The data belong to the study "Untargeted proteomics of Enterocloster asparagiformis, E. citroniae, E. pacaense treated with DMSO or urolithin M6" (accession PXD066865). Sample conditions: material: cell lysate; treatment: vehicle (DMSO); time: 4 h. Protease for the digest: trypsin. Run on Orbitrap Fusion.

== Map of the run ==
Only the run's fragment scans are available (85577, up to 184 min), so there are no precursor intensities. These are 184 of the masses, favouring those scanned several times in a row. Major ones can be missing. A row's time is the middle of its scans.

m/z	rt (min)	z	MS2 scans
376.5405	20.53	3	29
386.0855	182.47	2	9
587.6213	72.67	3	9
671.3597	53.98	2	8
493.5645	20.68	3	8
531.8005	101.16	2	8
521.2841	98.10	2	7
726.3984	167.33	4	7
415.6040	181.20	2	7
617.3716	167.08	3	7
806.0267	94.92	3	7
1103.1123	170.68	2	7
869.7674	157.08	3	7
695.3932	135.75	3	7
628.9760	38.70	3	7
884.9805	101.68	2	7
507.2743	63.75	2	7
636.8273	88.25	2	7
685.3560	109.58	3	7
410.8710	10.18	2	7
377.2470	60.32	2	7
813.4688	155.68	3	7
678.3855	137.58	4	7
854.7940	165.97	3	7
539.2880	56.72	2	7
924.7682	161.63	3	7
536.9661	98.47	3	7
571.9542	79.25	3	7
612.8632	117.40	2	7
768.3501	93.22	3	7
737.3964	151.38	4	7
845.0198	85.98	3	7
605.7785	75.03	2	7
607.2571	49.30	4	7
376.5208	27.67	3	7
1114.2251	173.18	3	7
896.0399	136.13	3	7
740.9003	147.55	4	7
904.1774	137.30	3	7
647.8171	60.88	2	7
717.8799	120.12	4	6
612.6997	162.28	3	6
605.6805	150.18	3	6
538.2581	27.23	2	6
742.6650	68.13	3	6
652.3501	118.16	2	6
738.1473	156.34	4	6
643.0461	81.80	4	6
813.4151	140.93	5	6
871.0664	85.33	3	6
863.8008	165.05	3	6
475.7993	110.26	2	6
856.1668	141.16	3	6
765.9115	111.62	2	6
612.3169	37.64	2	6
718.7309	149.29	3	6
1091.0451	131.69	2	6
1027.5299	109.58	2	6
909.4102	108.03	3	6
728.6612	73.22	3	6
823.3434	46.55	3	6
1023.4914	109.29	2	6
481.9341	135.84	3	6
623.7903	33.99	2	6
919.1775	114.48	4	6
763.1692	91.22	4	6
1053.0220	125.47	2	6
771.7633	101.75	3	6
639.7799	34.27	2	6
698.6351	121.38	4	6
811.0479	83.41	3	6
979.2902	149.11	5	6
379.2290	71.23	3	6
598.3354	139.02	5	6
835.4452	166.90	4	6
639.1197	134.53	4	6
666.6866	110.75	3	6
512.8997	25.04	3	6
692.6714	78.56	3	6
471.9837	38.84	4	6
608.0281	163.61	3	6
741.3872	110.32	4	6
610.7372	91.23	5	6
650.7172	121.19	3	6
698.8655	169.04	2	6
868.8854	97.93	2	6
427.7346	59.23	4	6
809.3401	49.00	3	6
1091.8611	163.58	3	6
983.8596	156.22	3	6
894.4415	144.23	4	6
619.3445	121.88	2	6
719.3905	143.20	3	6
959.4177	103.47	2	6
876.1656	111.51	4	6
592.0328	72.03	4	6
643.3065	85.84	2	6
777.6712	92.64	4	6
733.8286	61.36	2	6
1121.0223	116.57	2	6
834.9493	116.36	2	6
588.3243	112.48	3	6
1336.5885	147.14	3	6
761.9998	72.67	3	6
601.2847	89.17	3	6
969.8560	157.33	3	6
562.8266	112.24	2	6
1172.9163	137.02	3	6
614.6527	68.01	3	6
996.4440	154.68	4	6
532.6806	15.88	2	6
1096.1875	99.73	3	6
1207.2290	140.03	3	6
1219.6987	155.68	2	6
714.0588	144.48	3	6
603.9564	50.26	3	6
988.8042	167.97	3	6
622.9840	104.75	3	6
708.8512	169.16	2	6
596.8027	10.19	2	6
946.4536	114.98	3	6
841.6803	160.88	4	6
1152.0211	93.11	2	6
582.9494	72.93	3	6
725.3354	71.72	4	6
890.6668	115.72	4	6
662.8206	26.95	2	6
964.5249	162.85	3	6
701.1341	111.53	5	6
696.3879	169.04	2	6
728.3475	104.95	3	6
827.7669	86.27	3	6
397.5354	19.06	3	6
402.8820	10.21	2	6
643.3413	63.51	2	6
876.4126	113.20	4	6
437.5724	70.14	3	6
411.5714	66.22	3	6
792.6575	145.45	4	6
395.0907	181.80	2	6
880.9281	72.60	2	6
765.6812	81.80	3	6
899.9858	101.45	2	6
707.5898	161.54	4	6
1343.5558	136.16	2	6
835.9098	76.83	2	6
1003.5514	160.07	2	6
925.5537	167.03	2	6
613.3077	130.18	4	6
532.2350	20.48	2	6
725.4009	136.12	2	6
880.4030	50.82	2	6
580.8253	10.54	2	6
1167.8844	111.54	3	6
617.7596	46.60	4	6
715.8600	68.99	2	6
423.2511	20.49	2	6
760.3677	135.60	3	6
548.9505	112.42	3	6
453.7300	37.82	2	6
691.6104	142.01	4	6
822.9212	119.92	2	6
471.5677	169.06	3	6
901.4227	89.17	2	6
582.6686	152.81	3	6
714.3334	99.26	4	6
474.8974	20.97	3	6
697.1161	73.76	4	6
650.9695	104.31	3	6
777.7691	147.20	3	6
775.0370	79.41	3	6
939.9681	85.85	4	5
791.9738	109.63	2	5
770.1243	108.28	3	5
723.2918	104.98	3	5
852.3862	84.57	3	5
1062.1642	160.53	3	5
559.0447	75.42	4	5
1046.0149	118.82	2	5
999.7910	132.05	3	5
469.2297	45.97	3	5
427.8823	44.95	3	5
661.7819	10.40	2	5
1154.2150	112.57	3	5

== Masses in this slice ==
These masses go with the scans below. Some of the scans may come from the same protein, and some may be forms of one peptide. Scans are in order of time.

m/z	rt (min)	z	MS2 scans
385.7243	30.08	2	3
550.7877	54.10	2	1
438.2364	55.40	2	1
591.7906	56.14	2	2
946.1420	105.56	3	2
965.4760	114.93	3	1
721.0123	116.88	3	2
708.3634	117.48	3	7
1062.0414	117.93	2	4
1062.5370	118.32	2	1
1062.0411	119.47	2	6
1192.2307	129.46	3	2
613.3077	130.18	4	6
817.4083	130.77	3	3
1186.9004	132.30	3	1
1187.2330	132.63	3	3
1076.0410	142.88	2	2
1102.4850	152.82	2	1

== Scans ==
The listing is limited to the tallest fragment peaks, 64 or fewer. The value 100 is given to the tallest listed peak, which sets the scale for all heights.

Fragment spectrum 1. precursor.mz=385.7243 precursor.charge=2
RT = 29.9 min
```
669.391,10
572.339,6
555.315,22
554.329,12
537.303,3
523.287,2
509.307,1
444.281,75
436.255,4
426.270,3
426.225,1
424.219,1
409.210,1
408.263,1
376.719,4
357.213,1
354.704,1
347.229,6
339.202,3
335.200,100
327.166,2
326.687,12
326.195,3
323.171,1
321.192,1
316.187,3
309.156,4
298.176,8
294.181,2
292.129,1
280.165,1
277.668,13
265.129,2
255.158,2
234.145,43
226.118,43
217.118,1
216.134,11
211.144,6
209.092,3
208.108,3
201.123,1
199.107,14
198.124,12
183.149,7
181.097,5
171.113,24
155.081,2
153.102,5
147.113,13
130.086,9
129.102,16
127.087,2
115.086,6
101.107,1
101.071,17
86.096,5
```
Interpreted peaks:
147.113 y1 +K
234.145 y2 +S
347.229 y3 +I
444.281 y4 +P
572.339 y5 +Q
669.391 y6 +P
335.200 y6²⁺
199.107 b2 +TP
327.166 b3 +Q
424.219 b4 +P
537.303 b5 +I
129.102 y1-H2O
130.086 y1-NH3
216.134 y2-H2O
217.118 y2-NH3
426.270 y4-H2O
554.329 y5-H2O
555.315 y5-NH3
277.668 y5-H2O²⁺
326.195 y6-H2O²⁺
326.687 y6-NH3²⁺
181.097 b2-H2O
309.156 b3-H2O
171.113 a2
509.307 a5
376.719 prec-H2O²⁺
183.149 int. PI-CO
198.124 int. PQ-CO
201.123 int. IS
211.144 int. PI
226.118 int. PQ
280.165 int. PIS-H2O
298.176 int. PIS
323.171 int. PQP
339.202 int. QPI
436.255 int. PQPI
523.287 int. PQPIS
86.096 immonium L/I
101.071 immonium Q
101.107 immonium K
Sequence: TPQPISK
Posterior probability: 99%
Protein: Pyruvate, phosphate dikinase (ppdK, A0A3E2VQK9, Enterocloster citroniae)

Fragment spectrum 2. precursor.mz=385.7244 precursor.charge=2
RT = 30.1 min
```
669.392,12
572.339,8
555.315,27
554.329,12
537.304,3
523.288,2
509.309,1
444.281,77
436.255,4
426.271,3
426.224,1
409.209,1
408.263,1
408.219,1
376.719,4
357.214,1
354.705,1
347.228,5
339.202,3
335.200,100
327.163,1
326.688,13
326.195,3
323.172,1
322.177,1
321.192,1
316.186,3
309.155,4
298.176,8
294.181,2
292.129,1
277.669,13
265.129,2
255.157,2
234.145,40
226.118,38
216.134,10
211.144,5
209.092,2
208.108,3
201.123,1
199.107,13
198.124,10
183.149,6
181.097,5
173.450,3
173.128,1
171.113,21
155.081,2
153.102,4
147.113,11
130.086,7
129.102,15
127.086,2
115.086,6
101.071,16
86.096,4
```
The same precursor as scan 1 and at about the same time. Recurring here: scan 1's b5, y1, y2, y3, y4, y5, y6 and y6²⁺.
Interpreted peaks:
147.113 y1 +K
234.145 y2 +S
347.228 y3 +I
444.281 y4 +P
572.339 y5 +Q
669.392 y6 +P
335.200 y6²⁺
199.107 b2 +TP
327.163 b3 +Q
537.304 b5 +PI
129.102 y1-H2O
130.086 y1-NH3
216.134 y2-H2O
426.271 y4-H2O
554.329 y5-H2O
555.315 y5-NH3
277.669 y5-H2O²⁺
326.195 y6-H2O²⁺
326.688 y6-NH3²⁺
181.097 b2-H2O
309.155 b3-H2O
171.113 a2
509.309 a5
376.719 prec-H2O²⁺
173.128 int. IS-CO
183.149 int. PI-CO
198.124 int. PQ-CO
201.123 int. IS
211.144 int. PI
226.118 int. PQ
298.176 int. PIS
323.172 int. PQP
339.202 int. QPI
436.255 int. PQPI
523.288 int. PQPIS
86.096 immonium L/I
101.071 immonium Q
Sequence: TPQPISK
Posterior probability: 99%
Protein: Pyruvate, phosphate dikinase (ppdK, A0A3E2VQK9, Enterocloster citroniae)

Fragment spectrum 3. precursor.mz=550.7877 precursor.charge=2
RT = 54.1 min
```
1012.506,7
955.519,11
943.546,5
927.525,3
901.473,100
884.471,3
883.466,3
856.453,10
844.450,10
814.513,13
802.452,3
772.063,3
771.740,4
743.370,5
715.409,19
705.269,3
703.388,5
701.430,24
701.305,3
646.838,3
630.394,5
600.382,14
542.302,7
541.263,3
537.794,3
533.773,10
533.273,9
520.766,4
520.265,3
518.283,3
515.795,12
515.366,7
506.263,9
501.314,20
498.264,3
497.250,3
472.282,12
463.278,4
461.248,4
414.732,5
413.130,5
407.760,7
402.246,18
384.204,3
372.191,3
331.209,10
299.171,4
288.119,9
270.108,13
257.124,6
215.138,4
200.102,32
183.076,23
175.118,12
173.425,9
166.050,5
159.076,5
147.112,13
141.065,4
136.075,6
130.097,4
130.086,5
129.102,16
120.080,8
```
Interpreted peaks:
175.118 y1 +R
331.209 y3 +GV
402.246 y4 +A
501.314 y5 +V
600.382 y6 +V
715.409 y7 +D
844.450 y8 +E
901.473 y9 +G
200.102 b2 +AQ
257.124 b3 +G
883.466 y9-H2O
1012.506 y10-NH3
506.263 y10-H2O²⁺
183.076 b2-NH3
884.471 y9-H2O 13C
Sequence: AQGEDVVAGVR
Posterior probability: 99%
Protein: Pyruvate, phosphate dikinase (ppdK, A0A3E2VQK9, Enterocloster citroniae)

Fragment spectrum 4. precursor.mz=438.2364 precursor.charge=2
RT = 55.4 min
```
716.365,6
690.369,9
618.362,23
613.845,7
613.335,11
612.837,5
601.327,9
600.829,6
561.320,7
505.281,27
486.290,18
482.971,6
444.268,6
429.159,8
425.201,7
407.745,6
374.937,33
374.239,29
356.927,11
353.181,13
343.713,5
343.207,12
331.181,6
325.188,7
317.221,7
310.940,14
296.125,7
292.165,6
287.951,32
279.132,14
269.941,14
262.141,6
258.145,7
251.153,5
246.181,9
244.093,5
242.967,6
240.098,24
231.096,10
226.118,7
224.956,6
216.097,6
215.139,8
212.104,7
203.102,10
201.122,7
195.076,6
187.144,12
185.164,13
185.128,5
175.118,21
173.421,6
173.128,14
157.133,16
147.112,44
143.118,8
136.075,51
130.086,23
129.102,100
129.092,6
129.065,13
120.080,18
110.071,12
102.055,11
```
Interpreted peaks:
147.112 y1 +K
246.181 y2 +V
317.221 y3 +A
374.239 y4 +G
505.281 y5 +M
618.362 y6 +L
129.102 y1-H2O
130.086 y1-NH3
240.098 b2-H2O
353.181 b3-H2O
102.055 a1
Sequence: EQLMGAVK
Posterior probability: 98%
Protein: Pyruvate, phosphate dikinase (ppdK, A0A3E2VQK9, Enterocloster citroniae)

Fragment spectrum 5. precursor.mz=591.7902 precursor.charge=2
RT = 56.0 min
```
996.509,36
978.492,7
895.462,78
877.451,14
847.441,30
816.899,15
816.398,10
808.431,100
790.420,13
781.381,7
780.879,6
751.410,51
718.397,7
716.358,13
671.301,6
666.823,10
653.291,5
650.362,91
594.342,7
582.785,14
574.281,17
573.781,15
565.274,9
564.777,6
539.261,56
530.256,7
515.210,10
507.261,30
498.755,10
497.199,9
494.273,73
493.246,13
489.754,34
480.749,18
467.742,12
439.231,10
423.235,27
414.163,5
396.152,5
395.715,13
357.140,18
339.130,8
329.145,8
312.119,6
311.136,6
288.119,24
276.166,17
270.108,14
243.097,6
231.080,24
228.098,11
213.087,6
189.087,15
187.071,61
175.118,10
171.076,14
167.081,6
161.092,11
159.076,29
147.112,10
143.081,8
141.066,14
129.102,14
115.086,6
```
Interpreted peaks:
175.118 y1 +R
276.166 y2 +T
423.235 y3 +F
494.273 y4 +A
650.362 y6 +GV
751.410 y7 +T
808.431 y8 +G
895.462 y9 +S
996.509 y10 +T
498.755 y10²⁺
187.071 b2 +GE
288.119 b3 +T
790.420 y8-H2O
395.715 y8-H2O²⁺
877.451 y9-H2O
439.231 y9-H2O²⁺
978.492 y10-H2O
489.754 y10-H2O²⁺
270.108 b3-H2O
357.140 b4-H2O
414.163 b5-H2O
515.210 b6-H2O
671.301 b8-H2O
159.076 a2
582.785 prec-H2O²⁺
161.092 int. TS-CO
171.076 int. TS-H2O
189.087 int. TS
Sequence: GETSGTGVAFTR
Posterior probability: 99%
Protein: Pyruvate, phosphate dikinase (ppdK, A0A3E2VQK9, Enterocloster citroniae)

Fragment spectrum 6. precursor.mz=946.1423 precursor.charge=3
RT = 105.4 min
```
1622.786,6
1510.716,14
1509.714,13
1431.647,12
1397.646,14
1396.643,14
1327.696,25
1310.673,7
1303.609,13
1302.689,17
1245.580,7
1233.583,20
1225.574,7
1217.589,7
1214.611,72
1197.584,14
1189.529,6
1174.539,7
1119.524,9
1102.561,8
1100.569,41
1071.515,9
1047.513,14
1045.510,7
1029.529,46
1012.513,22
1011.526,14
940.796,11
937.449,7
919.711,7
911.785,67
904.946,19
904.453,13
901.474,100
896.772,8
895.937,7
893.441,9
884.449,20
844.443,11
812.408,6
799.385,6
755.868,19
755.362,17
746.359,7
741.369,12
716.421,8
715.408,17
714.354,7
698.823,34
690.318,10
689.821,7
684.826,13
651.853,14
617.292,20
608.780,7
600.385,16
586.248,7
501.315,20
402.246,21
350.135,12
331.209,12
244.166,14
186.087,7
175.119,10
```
Relative to scan 3, the neutral mass is about 1735.84 Da heavier. The peaks in common include that scan's y1, y3, y4, y5, y6, y7, y8 and y9.
Interpreted peaks:
175.119 y1 +R
331.209 y3 +GV
402.246 y4 +A
501.315 y5 +V
600.385 y6 +V
715.408 y7 +D
844.443 y8 +E
901.474 y9 +G
1029.529 y10 +Q
1100.569 y11 +A
1214.611 y12 +N
1327.696 y13 +I
586.248 b6
884.449 b9 +KGI
1047.513 b10 +Y
1233.583 b12 +GE
617.292 b12²⁺
1396.643 b13 +Y
698.823 b13²⁺
1509.714 b14 +L
755.362 b14²⁺
904.453 b17²⁺ +INA
1011.526 y10-H2O
1012.513 y10-NH3
1197.584 y12-NH3
1310.673 y13-NH3
608.780 b12-NH3²⁺
689.821 b13-H2O²⁺
690.318 b13-NH3²⁺
746.359 b14-H2O²⁺
895.937 b17-NH3²⁺
186.087 int. NA
350.135 int. YGE
755.868 b14²⁺ 13C
1397.646 b13 13C
1510.716 b14 13C
Sequence: NPSTGEKGIYGEYLINAQGEDVVAGVR
Posterior probability: 99%
Protein: Pyruvate, phosphate dikinase (ppdK, A0A3E2VQK9, Enterocloster citroniae)

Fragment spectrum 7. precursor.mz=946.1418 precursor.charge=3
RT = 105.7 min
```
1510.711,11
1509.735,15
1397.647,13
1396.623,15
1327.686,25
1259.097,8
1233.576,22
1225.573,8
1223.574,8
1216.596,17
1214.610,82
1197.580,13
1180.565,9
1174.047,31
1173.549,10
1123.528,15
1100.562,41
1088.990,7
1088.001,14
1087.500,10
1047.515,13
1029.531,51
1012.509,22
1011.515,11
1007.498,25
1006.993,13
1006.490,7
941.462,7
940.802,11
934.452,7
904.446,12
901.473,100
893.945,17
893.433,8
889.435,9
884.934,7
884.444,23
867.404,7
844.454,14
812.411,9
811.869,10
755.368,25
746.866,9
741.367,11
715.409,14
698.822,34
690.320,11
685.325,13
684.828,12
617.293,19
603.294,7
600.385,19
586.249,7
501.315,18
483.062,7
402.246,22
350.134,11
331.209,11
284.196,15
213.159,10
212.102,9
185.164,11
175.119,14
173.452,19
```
Same precursor as scan 6 and at about the same time. Recurring here: scan 6's y6, y7, y8, y9, y10, y11, y12 and y13.
Interpreted peaks:
175.119 y1 +R
331.209 y3 +GV
402.246 y4 +A
501.315 y5 +V
600.385 y6 +V
715.409 y7 +D
844.454 y8 +E
901.473 y9 +G
1029.531 y10 +Q
1100.562 y11 +A
1214.610 y12 +N
1327.686 y13 +I
212.102 b2 +NP
586.249 b6
884.444 b9 +KGI
1047.515 b10 +Y
1233.576 b12 +GE
617.293 b12²⁺
1396.623 b13 +Y
698.822 b13²⁺
1509.735 b14 +L
755.368 b14²⁺
904.446 b17²⁺ +INA
1011.515 y10-H2O
1012.509 y10-NH3
1197.580 y12-NH3
1087.500 b11-NH3
690.320 b13-NH3²⁺
350.134 int. YGE
Sequence: NPSTGEKGIYGEYLINAQGEDVVAGVR
Posterior probability: 99%
Protein: Pyruvate, phosphate dikinase (ppdK, A0A3E2VQK9, Enterocloster citroniae)

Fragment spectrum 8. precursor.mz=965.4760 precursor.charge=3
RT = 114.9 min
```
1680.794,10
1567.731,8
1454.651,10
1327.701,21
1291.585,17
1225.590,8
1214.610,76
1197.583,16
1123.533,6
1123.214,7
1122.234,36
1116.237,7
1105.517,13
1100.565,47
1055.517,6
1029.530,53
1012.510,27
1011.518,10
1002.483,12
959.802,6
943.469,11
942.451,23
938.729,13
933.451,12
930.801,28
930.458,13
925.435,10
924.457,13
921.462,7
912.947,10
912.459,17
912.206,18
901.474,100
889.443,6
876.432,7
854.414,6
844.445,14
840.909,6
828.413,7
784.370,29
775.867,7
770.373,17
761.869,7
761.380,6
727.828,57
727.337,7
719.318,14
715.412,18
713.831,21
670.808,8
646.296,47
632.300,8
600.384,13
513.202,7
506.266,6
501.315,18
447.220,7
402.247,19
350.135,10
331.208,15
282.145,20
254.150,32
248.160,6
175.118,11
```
Relative to scan 6, the neutral mass is about 58.00 Da heavier. The peaks in common include scan 6's y6, y7, y8, y9, y10, y11, y12 and y13. Shifted by that mass, divided by the ion's charge: scan 6's b9 to 942.451, b10 to 1105.517, b12 to 1291.585, b12²⁺ to 646.296, b13 to 1454.651.
Interpreted peaks:
175.118 y1 +R
331.208 y3 +GV
402.247 y4 +A
501.315 y5 +V
600.384 y6 +V
715.412 y7 +D
844.445 y8 +E
901.474 y9 +G
1029.530 y10 +Q
1100.565 y11 +A
1214.610 y12 +N
1327.701 y13 +I
942.451 b9
1105.517 b10 +Y
1291.585 b12 +GE
646.296 b12²⁺
1454.651 b13 +Y
727.828 b13²⁺
1567.731 b14 +L
784.370 b14²⁺
1680.794 b15 +I
840.909 b15²⁺
933.451 b17²⁺ +NA
1011.518 y10-H2O
1012.510 y10-NH3
506.266 y10-H2O²⁺
1197.583 y12-NH3
924.457 b9-H2O
925.435 b9-NH3
719.318 b13-NH3²⁺
775.867 b14-NH3²⁺
959.802 prec-NH3³⁺
350.135 int. YGE
513.202 int. YGEY
Sequence: NPSTGEK(cm)GIYGEYLINAQGEDVVAGVR
Posterior probability: 65%
Close rivals: another sequence or form, probability 35%
Protein: Pyruvate, phosphate dikinase (ppdK, A0A3E2VQK9, Enterocloster citroniae), if the peptide is right

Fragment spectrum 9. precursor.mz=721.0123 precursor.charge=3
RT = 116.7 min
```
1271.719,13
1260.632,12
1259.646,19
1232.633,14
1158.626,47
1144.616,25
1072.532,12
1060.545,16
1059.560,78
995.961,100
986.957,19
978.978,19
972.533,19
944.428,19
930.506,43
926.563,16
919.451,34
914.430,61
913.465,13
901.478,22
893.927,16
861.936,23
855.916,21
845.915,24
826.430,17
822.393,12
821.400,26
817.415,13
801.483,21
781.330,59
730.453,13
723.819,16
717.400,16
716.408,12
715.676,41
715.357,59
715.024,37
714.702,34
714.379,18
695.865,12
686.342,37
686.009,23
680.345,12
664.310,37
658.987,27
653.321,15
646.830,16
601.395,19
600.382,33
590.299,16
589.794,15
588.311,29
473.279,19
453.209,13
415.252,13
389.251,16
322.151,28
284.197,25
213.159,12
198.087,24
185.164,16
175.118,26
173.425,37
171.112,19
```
Interpreted peaks: -
Sequence: unknown

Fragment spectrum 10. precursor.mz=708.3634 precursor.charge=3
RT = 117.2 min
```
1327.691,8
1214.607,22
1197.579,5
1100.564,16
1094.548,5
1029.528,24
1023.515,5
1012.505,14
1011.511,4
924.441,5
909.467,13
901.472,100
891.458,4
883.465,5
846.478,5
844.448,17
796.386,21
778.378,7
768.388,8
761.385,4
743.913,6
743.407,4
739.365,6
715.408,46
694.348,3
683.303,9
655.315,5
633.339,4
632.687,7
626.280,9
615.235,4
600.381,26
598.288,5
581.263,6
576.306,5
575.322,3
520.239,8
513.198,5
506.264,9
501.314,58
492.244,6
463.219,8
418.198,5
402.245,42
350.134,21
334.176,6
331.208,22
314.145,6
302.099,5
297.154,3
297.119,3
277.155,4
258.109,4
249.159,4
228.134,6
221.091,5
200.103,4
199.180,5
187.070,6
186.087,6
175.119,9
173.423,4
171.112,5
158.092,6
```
Against scan 7, this peptide measures about 713.34 Da lighter. Recurring here: that scan's y6, y7, y8, y9, y10, y11, y12 and y13. Moved by the same mass: that scan's b9 to 171.112 (b2 here), b10 to 334.176 (b3 here), b12 to 520.239 (b5 here), b13 to 683.303 (b6 here), b14 to 796.386 (b7 here).
Interpreted peaks:
175.119 y1 +R
331.208 y3 +GV
402.245 y4 +A
501.314 y5 +V
600.381 y6 +V
715.408 y7 +D
844.448 y8 +E
901.472 y9 +G
1029.528 y10 +Q
1100.564 y11 +A
1214.607 y12 +N
1327.691 y13 +I
171.112 b2 +GI
334.176 b3 +Y
520.239 b5 +GE
683.303 b6 +Y
796.386 b7 +L
909.467 b8 +I
1023.515 b9 +N
1094.548 b10 +A
158.092 y1-NH3
883.465 y9-H2O
1011.511 y10-H2O
1012.505 y10-NH3
506.264 y10-H2O²⁺
1197.579 y12-NH3
778.378 b7-H2O
891.458 b8-H2O
492.244 a5
768.388 a7
186.087 int. NA
187.070 int. GE
200.103 int. AQ
221.091 int. YG
228.134 int. IN
249.159 int. IY-CO
277.155 int. IY
302.099 int. GED
314.145 int. NAQ
350.134 int. YGE
463.219 int. IYGE
513.198 int. YGEY
Sequence: GIYGEYLINAQGEDVVAGVR
Posterior probability: 99%
Protein: Pyruvate, phosphate dikinase (ppdK, A0A3E2VQK9, Enterocloster citroniae)

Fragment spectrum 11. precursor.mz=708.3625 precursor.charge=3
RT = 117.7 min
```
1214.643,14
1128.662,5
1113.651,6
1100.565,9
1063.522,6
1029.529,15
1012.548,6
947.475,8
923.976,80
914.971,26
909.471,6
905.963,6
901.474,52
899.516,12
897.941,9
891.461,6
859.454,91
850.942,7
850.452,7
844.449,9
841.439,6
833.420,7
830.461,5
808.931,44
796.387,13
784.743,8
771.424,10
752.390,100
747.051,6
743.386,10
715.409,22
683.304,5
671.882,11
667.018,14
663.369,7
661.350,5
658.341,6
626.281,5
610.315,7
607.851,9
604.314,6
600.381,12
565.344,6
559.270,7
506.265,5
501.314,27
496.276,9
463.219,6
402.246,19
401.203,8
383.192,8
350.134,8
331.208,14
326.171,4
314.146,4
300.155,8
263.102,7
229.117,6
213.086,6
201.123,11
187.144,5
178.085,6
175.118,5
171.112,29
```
The same precursor as scan 10 and at about the same time. Shared peaks include scan 10's y4, y5, y6, y7, y8, y9, y10 and y11.
Interpreted peaks:
175.118 y1 +R
331.208 y3 +GV
402.246 y4 +A
501.314 y5 +V
600.381 y6 +V
715.409 y7 +D
844.449 y8 +E
901.474 y9 +G
1029.529 y10 +Q
1100.565 y11 +A
171.112 b2 +GI
683.304 b6
796.387 b7 +L
909.471 b8 +I
506.265 y10-H2O²⁺
891.461 b8-H2O
314.146 int. NAQ
350.134 int. YGE
463.219 int. IYGE
Sequence: GIYGEYLINAQGEDVVAGVR
Posterior probability: 99%
Protein: Pyruvate, phosphate dikinase (ppdK, A0A3E2VQK9, Enterocloster citroniae)

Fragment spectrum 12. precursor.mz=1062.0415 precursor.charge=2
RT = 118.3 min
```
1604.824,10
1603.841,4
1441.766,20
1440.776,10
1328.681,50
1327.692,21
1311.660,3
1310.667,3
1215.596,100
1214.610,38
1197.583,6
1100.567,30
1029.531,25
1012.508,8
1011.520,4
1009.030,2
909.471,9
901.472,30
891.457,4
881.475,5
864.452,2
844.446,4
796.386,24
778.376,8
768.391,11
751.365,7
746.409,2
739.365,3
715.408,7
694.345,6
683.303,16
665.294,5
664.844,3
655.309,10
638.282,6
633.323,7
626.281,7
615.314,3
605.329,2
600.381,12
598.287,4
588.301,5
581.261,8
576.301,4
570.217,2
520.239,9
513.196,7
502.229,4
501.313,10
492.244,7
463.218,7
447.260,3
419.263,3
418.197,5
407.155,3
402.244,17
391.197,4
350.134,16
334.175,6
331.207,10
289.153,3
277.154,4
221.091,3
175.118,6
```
The same neutral mass as scan 10, at another charge. Recurring here: scan 10's y6, y7, y8, y9, y10, y11, y12 and y13.
Interpreted peaks:
175.118 y1 +R
331.207 y3 +GV
402.244 y4 +A
501.313 y5 +V
600.381 y6 +V
715.408 y7 +D
844.446 y8 +E
901.472 y9 +G
1029.531 y10 +Q
1100.567 y11 +A
1214.610 y12 +N
1327.692 y13 +I
1440.776 y14 +L
1603.841 y15 +Y
334.175 b3 +GIY
391.197 b4 +G
520.239 b5 +E
683.303 b6 +Y
796.386 b7 +L
909.471 b8 +I
1011.520 y10-H2O
1012.508 y10-NH3
1197.583 y12-NH3
1310.667 y13-NH3
502.229 b5-H2O
665.294 b6-H2O
778.376 b7-H2O
891.457 b8-H2O
492.244 a5
655.309 a6
768.391 a7
881.475 a8
221.091 int. YG
277.154 int. IY
350.134 int. YGE
463.218 int. IYGE
513.196 int. YGEY
1311.660 y13-NH3 13C
Sequence: GIYGEYLINAQGEDVVAGVR
Posterior probability: 99%
Protein: Pyruvate, phosphate dikinase (ppdK, A0A3E2VQK9, Enterocloster citroniae)

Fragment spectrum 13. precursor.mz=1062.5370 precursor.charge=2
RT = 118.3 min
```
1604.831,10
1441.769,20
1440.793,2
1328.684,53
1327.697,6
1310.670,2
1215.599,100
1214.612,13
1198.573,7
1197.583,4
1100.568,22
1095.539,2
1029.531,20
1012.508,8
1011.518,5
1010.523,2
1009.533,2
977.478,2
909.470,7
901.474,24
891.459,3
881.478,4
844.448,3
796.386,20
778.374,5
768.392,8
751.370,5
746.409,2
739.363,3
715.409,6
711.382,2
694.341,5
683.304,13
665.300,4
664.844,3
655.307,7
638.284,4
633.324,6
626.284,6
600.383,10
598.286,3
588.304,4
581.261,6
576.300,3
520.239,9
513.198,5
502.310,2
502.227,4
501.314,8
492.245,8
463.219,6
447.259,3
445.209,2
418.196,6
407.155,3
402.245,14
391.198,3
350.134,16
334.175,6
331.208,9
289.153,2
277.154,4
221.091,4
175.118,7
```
Against scan 12, the neutral mass is about 0.99 Da heavier. Shared peaks include that scan's y4, y5, y6, y7, y8, y9, y10 and y11. Shifted by that mass: scan 12's y12 to 1215.599, y13 to 1328.684, y14 to 1441.769, y15 to 1604.831.
Interpreted peaks:
175.118 y1 +R
331.208 y3 +GV
402.245 y4 +A
501.314 y5 +V
600.383 y6 +V
715.409 y7 +D
844.448 y8 +E
901.474 y9 +G
1029.531 y10 +Q
1100.568 y11 +A
1215.599 y12 +N(deam)
1328.684 y13 +I
664.844 y13²⁺
1441.769 y14 +L
1604.831 y15 +Y
977.478 y18²⁺ +YGE
334.175 b3 +GIY
391.198 b4 +G
520.239 b5 +E
683.304 b6 +Y
796.386 b7 +L
909.470 b8 +I
1095.539 b10 +N(deam)A
1011.518 y10-H2O
1012.508 y10-NH3
1197.583 y12-H2O
1198.573 y12-NH3
1310.670 y13-H2O
502.227 b5-H2O
778.374 b7-H2O
891.459 b8-H2O
492.245 a5
655.307 a6
768.392 a7
881.478 a8
221.091 int. YG
277.154 int. IY
350.134 int. YGE
463.219 int. IYGE
513.198 int. YGEY
Sequence: GIYGEYLIN(deam)AQGEDVVAGVR
Posterior probability: 99%
Protein: Pyruvate, phosphate dikinase (ppdK, A0A3E2VQK9, Enterocloster citroniae)

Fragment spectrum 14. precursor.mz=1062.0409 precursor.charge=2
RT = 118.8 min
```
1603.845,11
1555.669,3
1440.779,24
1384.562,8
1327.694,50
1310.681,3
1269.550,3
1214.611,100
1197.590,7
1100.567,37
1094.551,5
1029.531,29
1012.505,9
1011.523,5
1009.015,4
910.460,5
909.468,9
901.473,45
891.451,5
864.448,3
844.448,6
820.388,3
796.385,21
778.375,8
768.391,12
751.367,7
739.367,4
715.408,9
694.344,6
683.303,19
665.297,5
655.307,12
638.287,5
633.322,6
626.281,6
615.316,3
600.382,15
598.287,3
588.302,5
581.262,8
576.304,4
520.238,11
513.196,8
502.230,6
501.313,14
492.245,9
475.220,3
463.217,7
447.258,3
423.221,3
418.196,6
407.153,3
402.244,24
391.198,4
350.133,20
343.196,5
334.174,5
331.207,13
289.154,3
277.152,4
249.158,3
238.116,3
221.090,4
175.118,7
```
The same neutral mass as scan 10, at another charge, but 2 min later. The peaks in common include scan 10's y6, y7, y8, y9, y10, y11, y12 and y13.
Interpreted peaks:
175.118 y1 +R
331.207 y3 +GV
402.244 y4 +A
501.313 y5 +V
600.382 y6 +V
715.408 y7 +D
844.448 y8 +E
901.473 y9 +G
1029.531 y10 +Q
1100.567 y11 +A
1214.611 y12 +N
1327.694 y13 +I
1440.779 y14 +L
1603.845 y15 +Y
334.174 b3 +GIY
391.198 b4 +G
520.238 b5 +E
683.303 b6 +Y
796.385 b7 +L
909.468 b8 +I
1094.551 b10 +NA
1011.523 y10-H2O
1012.505 y10-NH3
1197.590 y12-NH3
502.230 b5-H2O
665.297 b6-H2O
778.375 b7-H2O
891.451 b8-H2O
492.245 a5
655.307 a6
768.391 a7
221.090 int. YG
249.158 int. IY-CO
277.152 int. IY
350.133 int. YGE
463.217 int. IYGE
513.196 int. YGEY
Sequence: GIYGEYLINAQGEDVVAGVR
Posterior probability: 99%
Protein: Pyruvate, phosphate dikinase (ppdK, A0A3E2VQK9, Enterocloster citroniae)

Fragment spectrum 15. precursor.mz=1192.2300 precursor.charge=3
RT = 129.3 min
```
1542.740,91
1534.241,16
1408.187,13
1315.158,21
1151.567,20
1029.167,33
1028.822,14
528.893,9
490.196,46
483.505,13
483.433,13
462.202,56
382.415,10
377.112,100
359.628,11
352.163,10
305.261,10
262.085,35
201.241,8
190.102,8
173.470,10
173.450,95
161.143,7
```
Interpreted peaks:
1315.158 y26²⁺
1408.187 y27²⁺ +W
1542.740 y30²⁺ +PGD
262.085 b2 +M(ox)N
377.112 b3 +D
490.196 b4 +I
1534.241 y30-NH3²⁺
462.202 a4
Sequence: M(ox)NDIPGDWGTAVNVQTMVFGNKGETSGTGVAFTR with an M+1 precursor
Posterior probability: 60%
Close rivals: another sequence or form, probability 40%
Protein: Pyruvate, phosphate dikinase (ppdK, A0A3E2VQK9, Enterocloster citroniae), if the peptide is right

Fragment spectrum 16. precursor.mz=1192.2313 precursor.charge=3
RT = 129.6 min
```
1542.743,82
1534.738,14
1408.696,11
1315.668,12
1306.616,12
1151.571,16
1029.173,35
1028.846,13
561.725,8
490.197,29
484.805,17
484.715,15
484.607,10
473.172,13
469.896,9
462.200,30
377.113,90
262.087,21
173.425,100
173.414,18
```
Interpreted peaks:
1542.743 y30²⁺
262.087 b2 +M(ox)N
377.113 b3 +D
490.197 b4 +I
473.172 b4-NH3
462.200 a4
Sequence: M(ox)NDIPGDWGTAVNVQTMVFGNKGETSGTGVAFTR with an M+1 precursor
Posterior probability: 60%
Close rivals: another sequence or form, probability 40%
Protein: Pyruvate, phosphate dikinase (ppdK, A0A3E2VQK9, Enterocloster citroniae), if the peptide is right

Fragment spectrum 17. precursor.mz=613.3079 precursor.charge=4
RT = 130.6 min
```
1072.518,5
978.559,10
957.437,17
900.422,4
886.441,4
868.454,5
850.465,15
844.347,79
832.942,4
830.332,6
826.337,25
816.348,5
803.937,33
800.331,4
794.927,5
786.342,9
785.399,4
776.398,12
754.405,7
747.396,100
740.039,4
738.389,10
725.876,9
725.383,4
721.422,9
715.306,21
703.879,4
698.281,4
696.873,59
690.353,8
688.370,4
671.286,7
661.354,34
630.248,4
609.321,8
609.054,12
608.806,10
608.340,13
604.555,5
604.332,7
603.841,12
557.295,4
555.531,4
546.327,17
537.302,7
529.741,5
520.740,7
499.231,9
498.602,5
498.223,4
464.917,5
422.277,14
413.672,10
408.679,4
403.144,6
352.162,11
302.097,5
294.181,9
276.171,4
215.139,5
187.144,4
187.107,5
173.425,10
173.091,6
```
Interpreted peaks: -
Sequence: no peptide assigned

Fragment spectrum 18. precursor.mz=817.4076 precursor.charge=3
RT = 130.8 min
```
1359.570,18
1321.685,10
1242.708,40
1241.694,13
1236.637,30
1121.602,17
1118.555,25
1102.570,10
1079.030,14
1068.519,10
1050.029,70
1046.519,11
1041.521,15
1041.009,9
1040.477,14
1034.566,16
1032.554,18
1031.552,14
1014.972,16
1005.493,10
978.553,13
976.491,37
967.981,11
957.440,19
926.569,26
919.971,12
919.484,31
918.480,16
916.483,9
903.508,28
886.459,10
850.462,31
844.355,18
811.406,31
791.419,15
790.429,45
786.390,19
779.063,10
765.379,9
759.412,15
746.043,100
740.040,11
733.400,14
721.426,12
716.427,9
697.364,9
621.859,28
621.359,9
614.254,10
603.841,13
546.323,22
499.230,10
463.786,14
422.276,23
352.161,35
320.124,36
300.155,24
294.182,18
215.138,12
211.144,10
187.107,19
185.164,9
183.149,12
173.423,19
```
Interpreted peaks: -
Sequence: unknown

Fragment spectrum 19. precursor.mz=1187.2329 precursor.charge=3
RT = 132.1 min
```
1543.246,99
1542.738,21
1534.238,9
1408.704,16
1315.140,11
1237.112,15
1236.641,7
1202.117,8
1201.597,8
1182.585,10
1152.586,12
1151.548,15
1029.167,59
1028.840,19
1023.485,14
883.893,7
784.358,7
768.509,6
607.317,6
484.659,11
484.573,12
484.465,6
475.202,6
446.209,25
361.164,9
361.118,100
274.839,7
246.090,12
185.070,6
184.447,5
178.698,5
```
Interpreted peaks:
1182.585 y12
1315.140 y26²⁺
1542.738 y30²⁺
246.090 b2 +MN
361.118 b3 +D
1534.238 y30-NH3²⁺
1543.246 y30²⁺ 13C
Sequence: MNDIPGDWGTAVNVQTMVFGNKGETSGTGVAFTR with an M+2 precursor
Posterior probability: 55%
Close rivals: another sequence or form, probability 45%
Protein: Pyruvate, phosphate dikinase (ppdK, A0A3E2VQK9, Enterocloster citroniae), if the peptide is right

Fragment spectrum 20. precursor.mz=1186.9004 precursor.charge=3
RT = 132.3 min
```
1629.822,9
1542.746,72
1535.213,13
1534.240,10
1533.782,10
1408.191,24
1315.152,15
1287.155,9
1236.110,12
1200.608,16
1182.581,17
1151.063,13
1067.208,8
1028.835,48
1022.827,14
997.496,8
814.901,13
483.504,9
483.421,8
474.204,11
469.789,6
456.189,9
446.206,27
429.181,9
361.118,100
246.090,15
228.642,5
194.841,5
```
Interpreted peaks:
1182.581 y12
814.901 y16²⁺
1151.063 y22²⁺
1200.608 y23²⁺ +V
1236.110 y24²⁺ +A
1315.152 y26²⁺ +GT
1408.191 y27²⁺ +W
1542.746 y30²⁺ +PGD
246.090 b2 +MN
361.118 b3 +D
474.204 b4 +I
1534.240 y30-NH3²⁺
456.189 b4-H2O
446.206 a4
Sequence: MNDIPGDWGTAVNVQTMVFGNKGETSGTGVAFTR with an M+1 precursor
Posterior probability: 90%
Protein: Pyruvate, phosphate dikinase (ppdK, A0A3E2VQK9, Enterocloster citroniae)

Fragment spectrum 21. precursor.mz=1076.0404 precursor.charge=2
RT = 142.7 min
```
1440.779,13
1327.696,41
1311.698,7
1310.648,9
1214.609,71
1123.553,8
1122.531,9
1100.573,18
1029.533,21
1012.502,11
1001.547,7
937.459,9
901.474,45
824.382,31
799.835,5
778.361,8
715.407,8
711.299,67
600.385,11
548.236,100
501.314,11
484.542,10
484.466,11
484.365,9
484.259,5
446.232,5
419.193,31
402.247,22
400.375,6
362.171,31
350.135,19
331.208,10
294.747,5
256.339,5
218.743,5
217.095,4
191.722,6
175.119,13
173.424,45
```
Relative to scan 12, this peptide measures about 28.00 Da heavier. Shared peaks include scan 12's y6, y7, y9, y10, y11, y12, y13 and y14. Moved by the same mass: that scan's b3 to 362.171, b4 to 419.193, b5 to 548.236, b6 to 711.299, b7 to 824.382.
Interpreted peaks:
175.119 y1 +R
331.208 y3 +GV
402.247 y4 +A
501.314 y5 +V
600.385 y6 +V
715.407 y7 +D
901.474 y9 +GE
1029.533 y10 +Q
1100.573 y11 +A
1214.609 y12 +N
1327.696 y13 +I
1440.779 y14 +L
362.171 b3 +(fo)-GIY
419.193 b4 +G
548.236 b5 +E
711.299 b6 +Y
824.382 b7 +L
937.459 b8 +I
1012.502 y10-NH3
350.135 int. YGE
Sequence: (fo)-GIYGEYLINAQGEDVVAGVR
Posterior probability: 90%
Protein: Pyruvate, phosphate dikinase (ppdK, A0A3E2VQK9, Enterocloster citroniae)

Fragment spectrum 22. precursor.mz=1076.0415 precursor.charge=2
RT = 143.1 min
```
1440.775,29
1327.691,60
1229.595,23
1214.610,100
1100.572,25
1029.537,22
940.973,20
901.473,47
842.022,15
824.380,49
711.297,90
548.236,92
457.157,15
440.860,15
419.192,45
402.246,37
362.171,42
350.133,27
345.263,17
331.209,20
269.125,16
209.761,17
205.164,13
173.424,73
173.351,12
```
The same precursor as scan 21 and at about the same time. Shared peaks include scan 21's y3, y4, y9, y10, y11, y12, y13 and y14.
Interpreted peaks:
331.209 y3 +GVR
402.246 y4 +A
901.473 y9
1029.537 y10 +Q
1100.572 y11 +A
1214.610 y12 +N
1327.691 y13 +I
1440.775 y14 +L
362.171 b3 +(fo)-GIY
419.192 b4 +G
548.236 b5 +E
711.297 b6 +Y
824.380 b7 +L
350.133 int. YGE
Sequence: (fo)-GIYGEYLINAQGEDVVAGVR
Posterior probability: 90%
Protein: Pyruvate, phosphate dikinase (ppdK, A0A3E2VQK9, Enterocloster citroniae)

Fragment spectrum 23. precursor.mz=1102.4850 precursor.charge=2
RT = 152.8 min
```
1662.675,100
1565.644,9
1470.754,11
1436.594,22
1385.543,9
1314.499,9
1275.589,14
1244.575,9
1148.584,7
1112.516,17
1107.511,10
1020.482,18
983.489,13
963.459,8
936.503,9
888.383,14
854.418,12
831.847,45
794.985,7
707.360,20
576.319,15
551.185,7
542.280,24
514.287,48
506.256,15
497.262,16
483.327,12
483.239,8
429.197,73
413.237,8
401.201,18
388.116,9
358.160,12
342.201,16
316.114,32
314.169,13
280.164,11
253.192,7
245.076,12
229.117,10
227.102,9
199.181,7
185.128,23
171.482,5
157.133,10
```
Interpreted peaks:
576.319 y5
707.360 y6 +M
854.418 y7 +F
1112.516 y9 +EE
1275.589 y10 +Y
1436.594 y11 +C[+58.0055]
1565.644 y12 +E
1662.675 y13 +P
831.847 y13²⁺
888.383 y14²⁺ +L
185.128 b2 +LA
314.169 b3 +E
429.197 b4 +D
542.280 b5 +L
157.133 a2
401.201 a4
514.287 a5
227.102 int. PE
229.117 int. DL
245.076 int. ED
316.114 int. AED
358.160 int. EDL
388.116 int. PEC[+58.0055]
Sequence: LAEDLPEC[+58.0055]YEEFMNLAMK
Posterior probability: 90%
Protein: Pyruvate, phosphate dikinase (ppdK, A0A3E2VQK9, Enterocloster citroniae)

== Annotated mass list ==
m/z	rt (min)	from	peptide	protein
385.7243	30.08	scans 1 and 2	TPQPISK	ppdK
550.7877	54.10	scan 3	AQGEDVVAGVR	ppdK
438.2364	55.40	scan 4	EQLMGAVK	ppdK
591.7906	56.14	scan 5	GETSGTGVAFTR	ppdK
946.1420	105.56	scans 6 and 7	NPSTGEKGIYGEYLINAQGEDVVAGVR	ppdK
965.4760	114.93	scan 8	NPSTGEK(cm)GIYGEYLINAQGEDVVAGVR (uncertain)	ppdK, if the peptide is right
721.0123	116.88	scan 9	no label	-
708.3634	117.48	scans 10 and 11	GIYGEYLINAQGEDVVAGVR	ppdK
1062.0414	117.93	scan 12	GIYGEYLINAQGEDVVAGVR	ppdK
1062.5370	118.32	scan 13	GIYGEYLIN(deam)AQGEDVVAGVR	ppdK
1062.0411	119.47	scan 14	GIYGEYLINAQGEDVVAGVR	ppdK
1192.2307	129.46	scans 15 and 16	M(ox)NDIPGDWGTAVNVQTMVFGNKGETSGTGVAFTR with an M+1 precursor (uncertain)	ppdK, if the peptide is right
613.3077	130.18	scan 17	no label	-
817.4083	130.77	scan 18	no label	-
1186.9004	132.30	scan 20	MNDIPGDWGTAVNVQTMVFGNKGETSGTGVAFTR with an M+1 precursor	ppdK
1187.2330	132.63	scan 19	MNDIPGDWGTAVNVQTMVFGNKGETSGTGVAFTR with an M+2 precursor (uncertain)	ppdK, if the peptide is right
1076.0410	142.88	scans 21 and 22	(fo)-GIYGEYLINAQGEDVVAGVR	ppdK
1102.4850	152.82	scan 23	LAEDLPEC[+58.0055]YEEFMNLAMK	ppdK

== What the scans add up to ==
- Scans 1, 2, 3, 4, 5, 6, 7, 10, 11, 12, 13, 14, 20, 21, 22 and 23: 8 peptides of Pyruvate, phosphate dikinase (ppdK, A0A3E2VQK9, Enterocloster citroniae). These scans cover residues 202-209 and 226-311 of its 876 residues. Scans 8, 15, 16 and 19 may belong here too.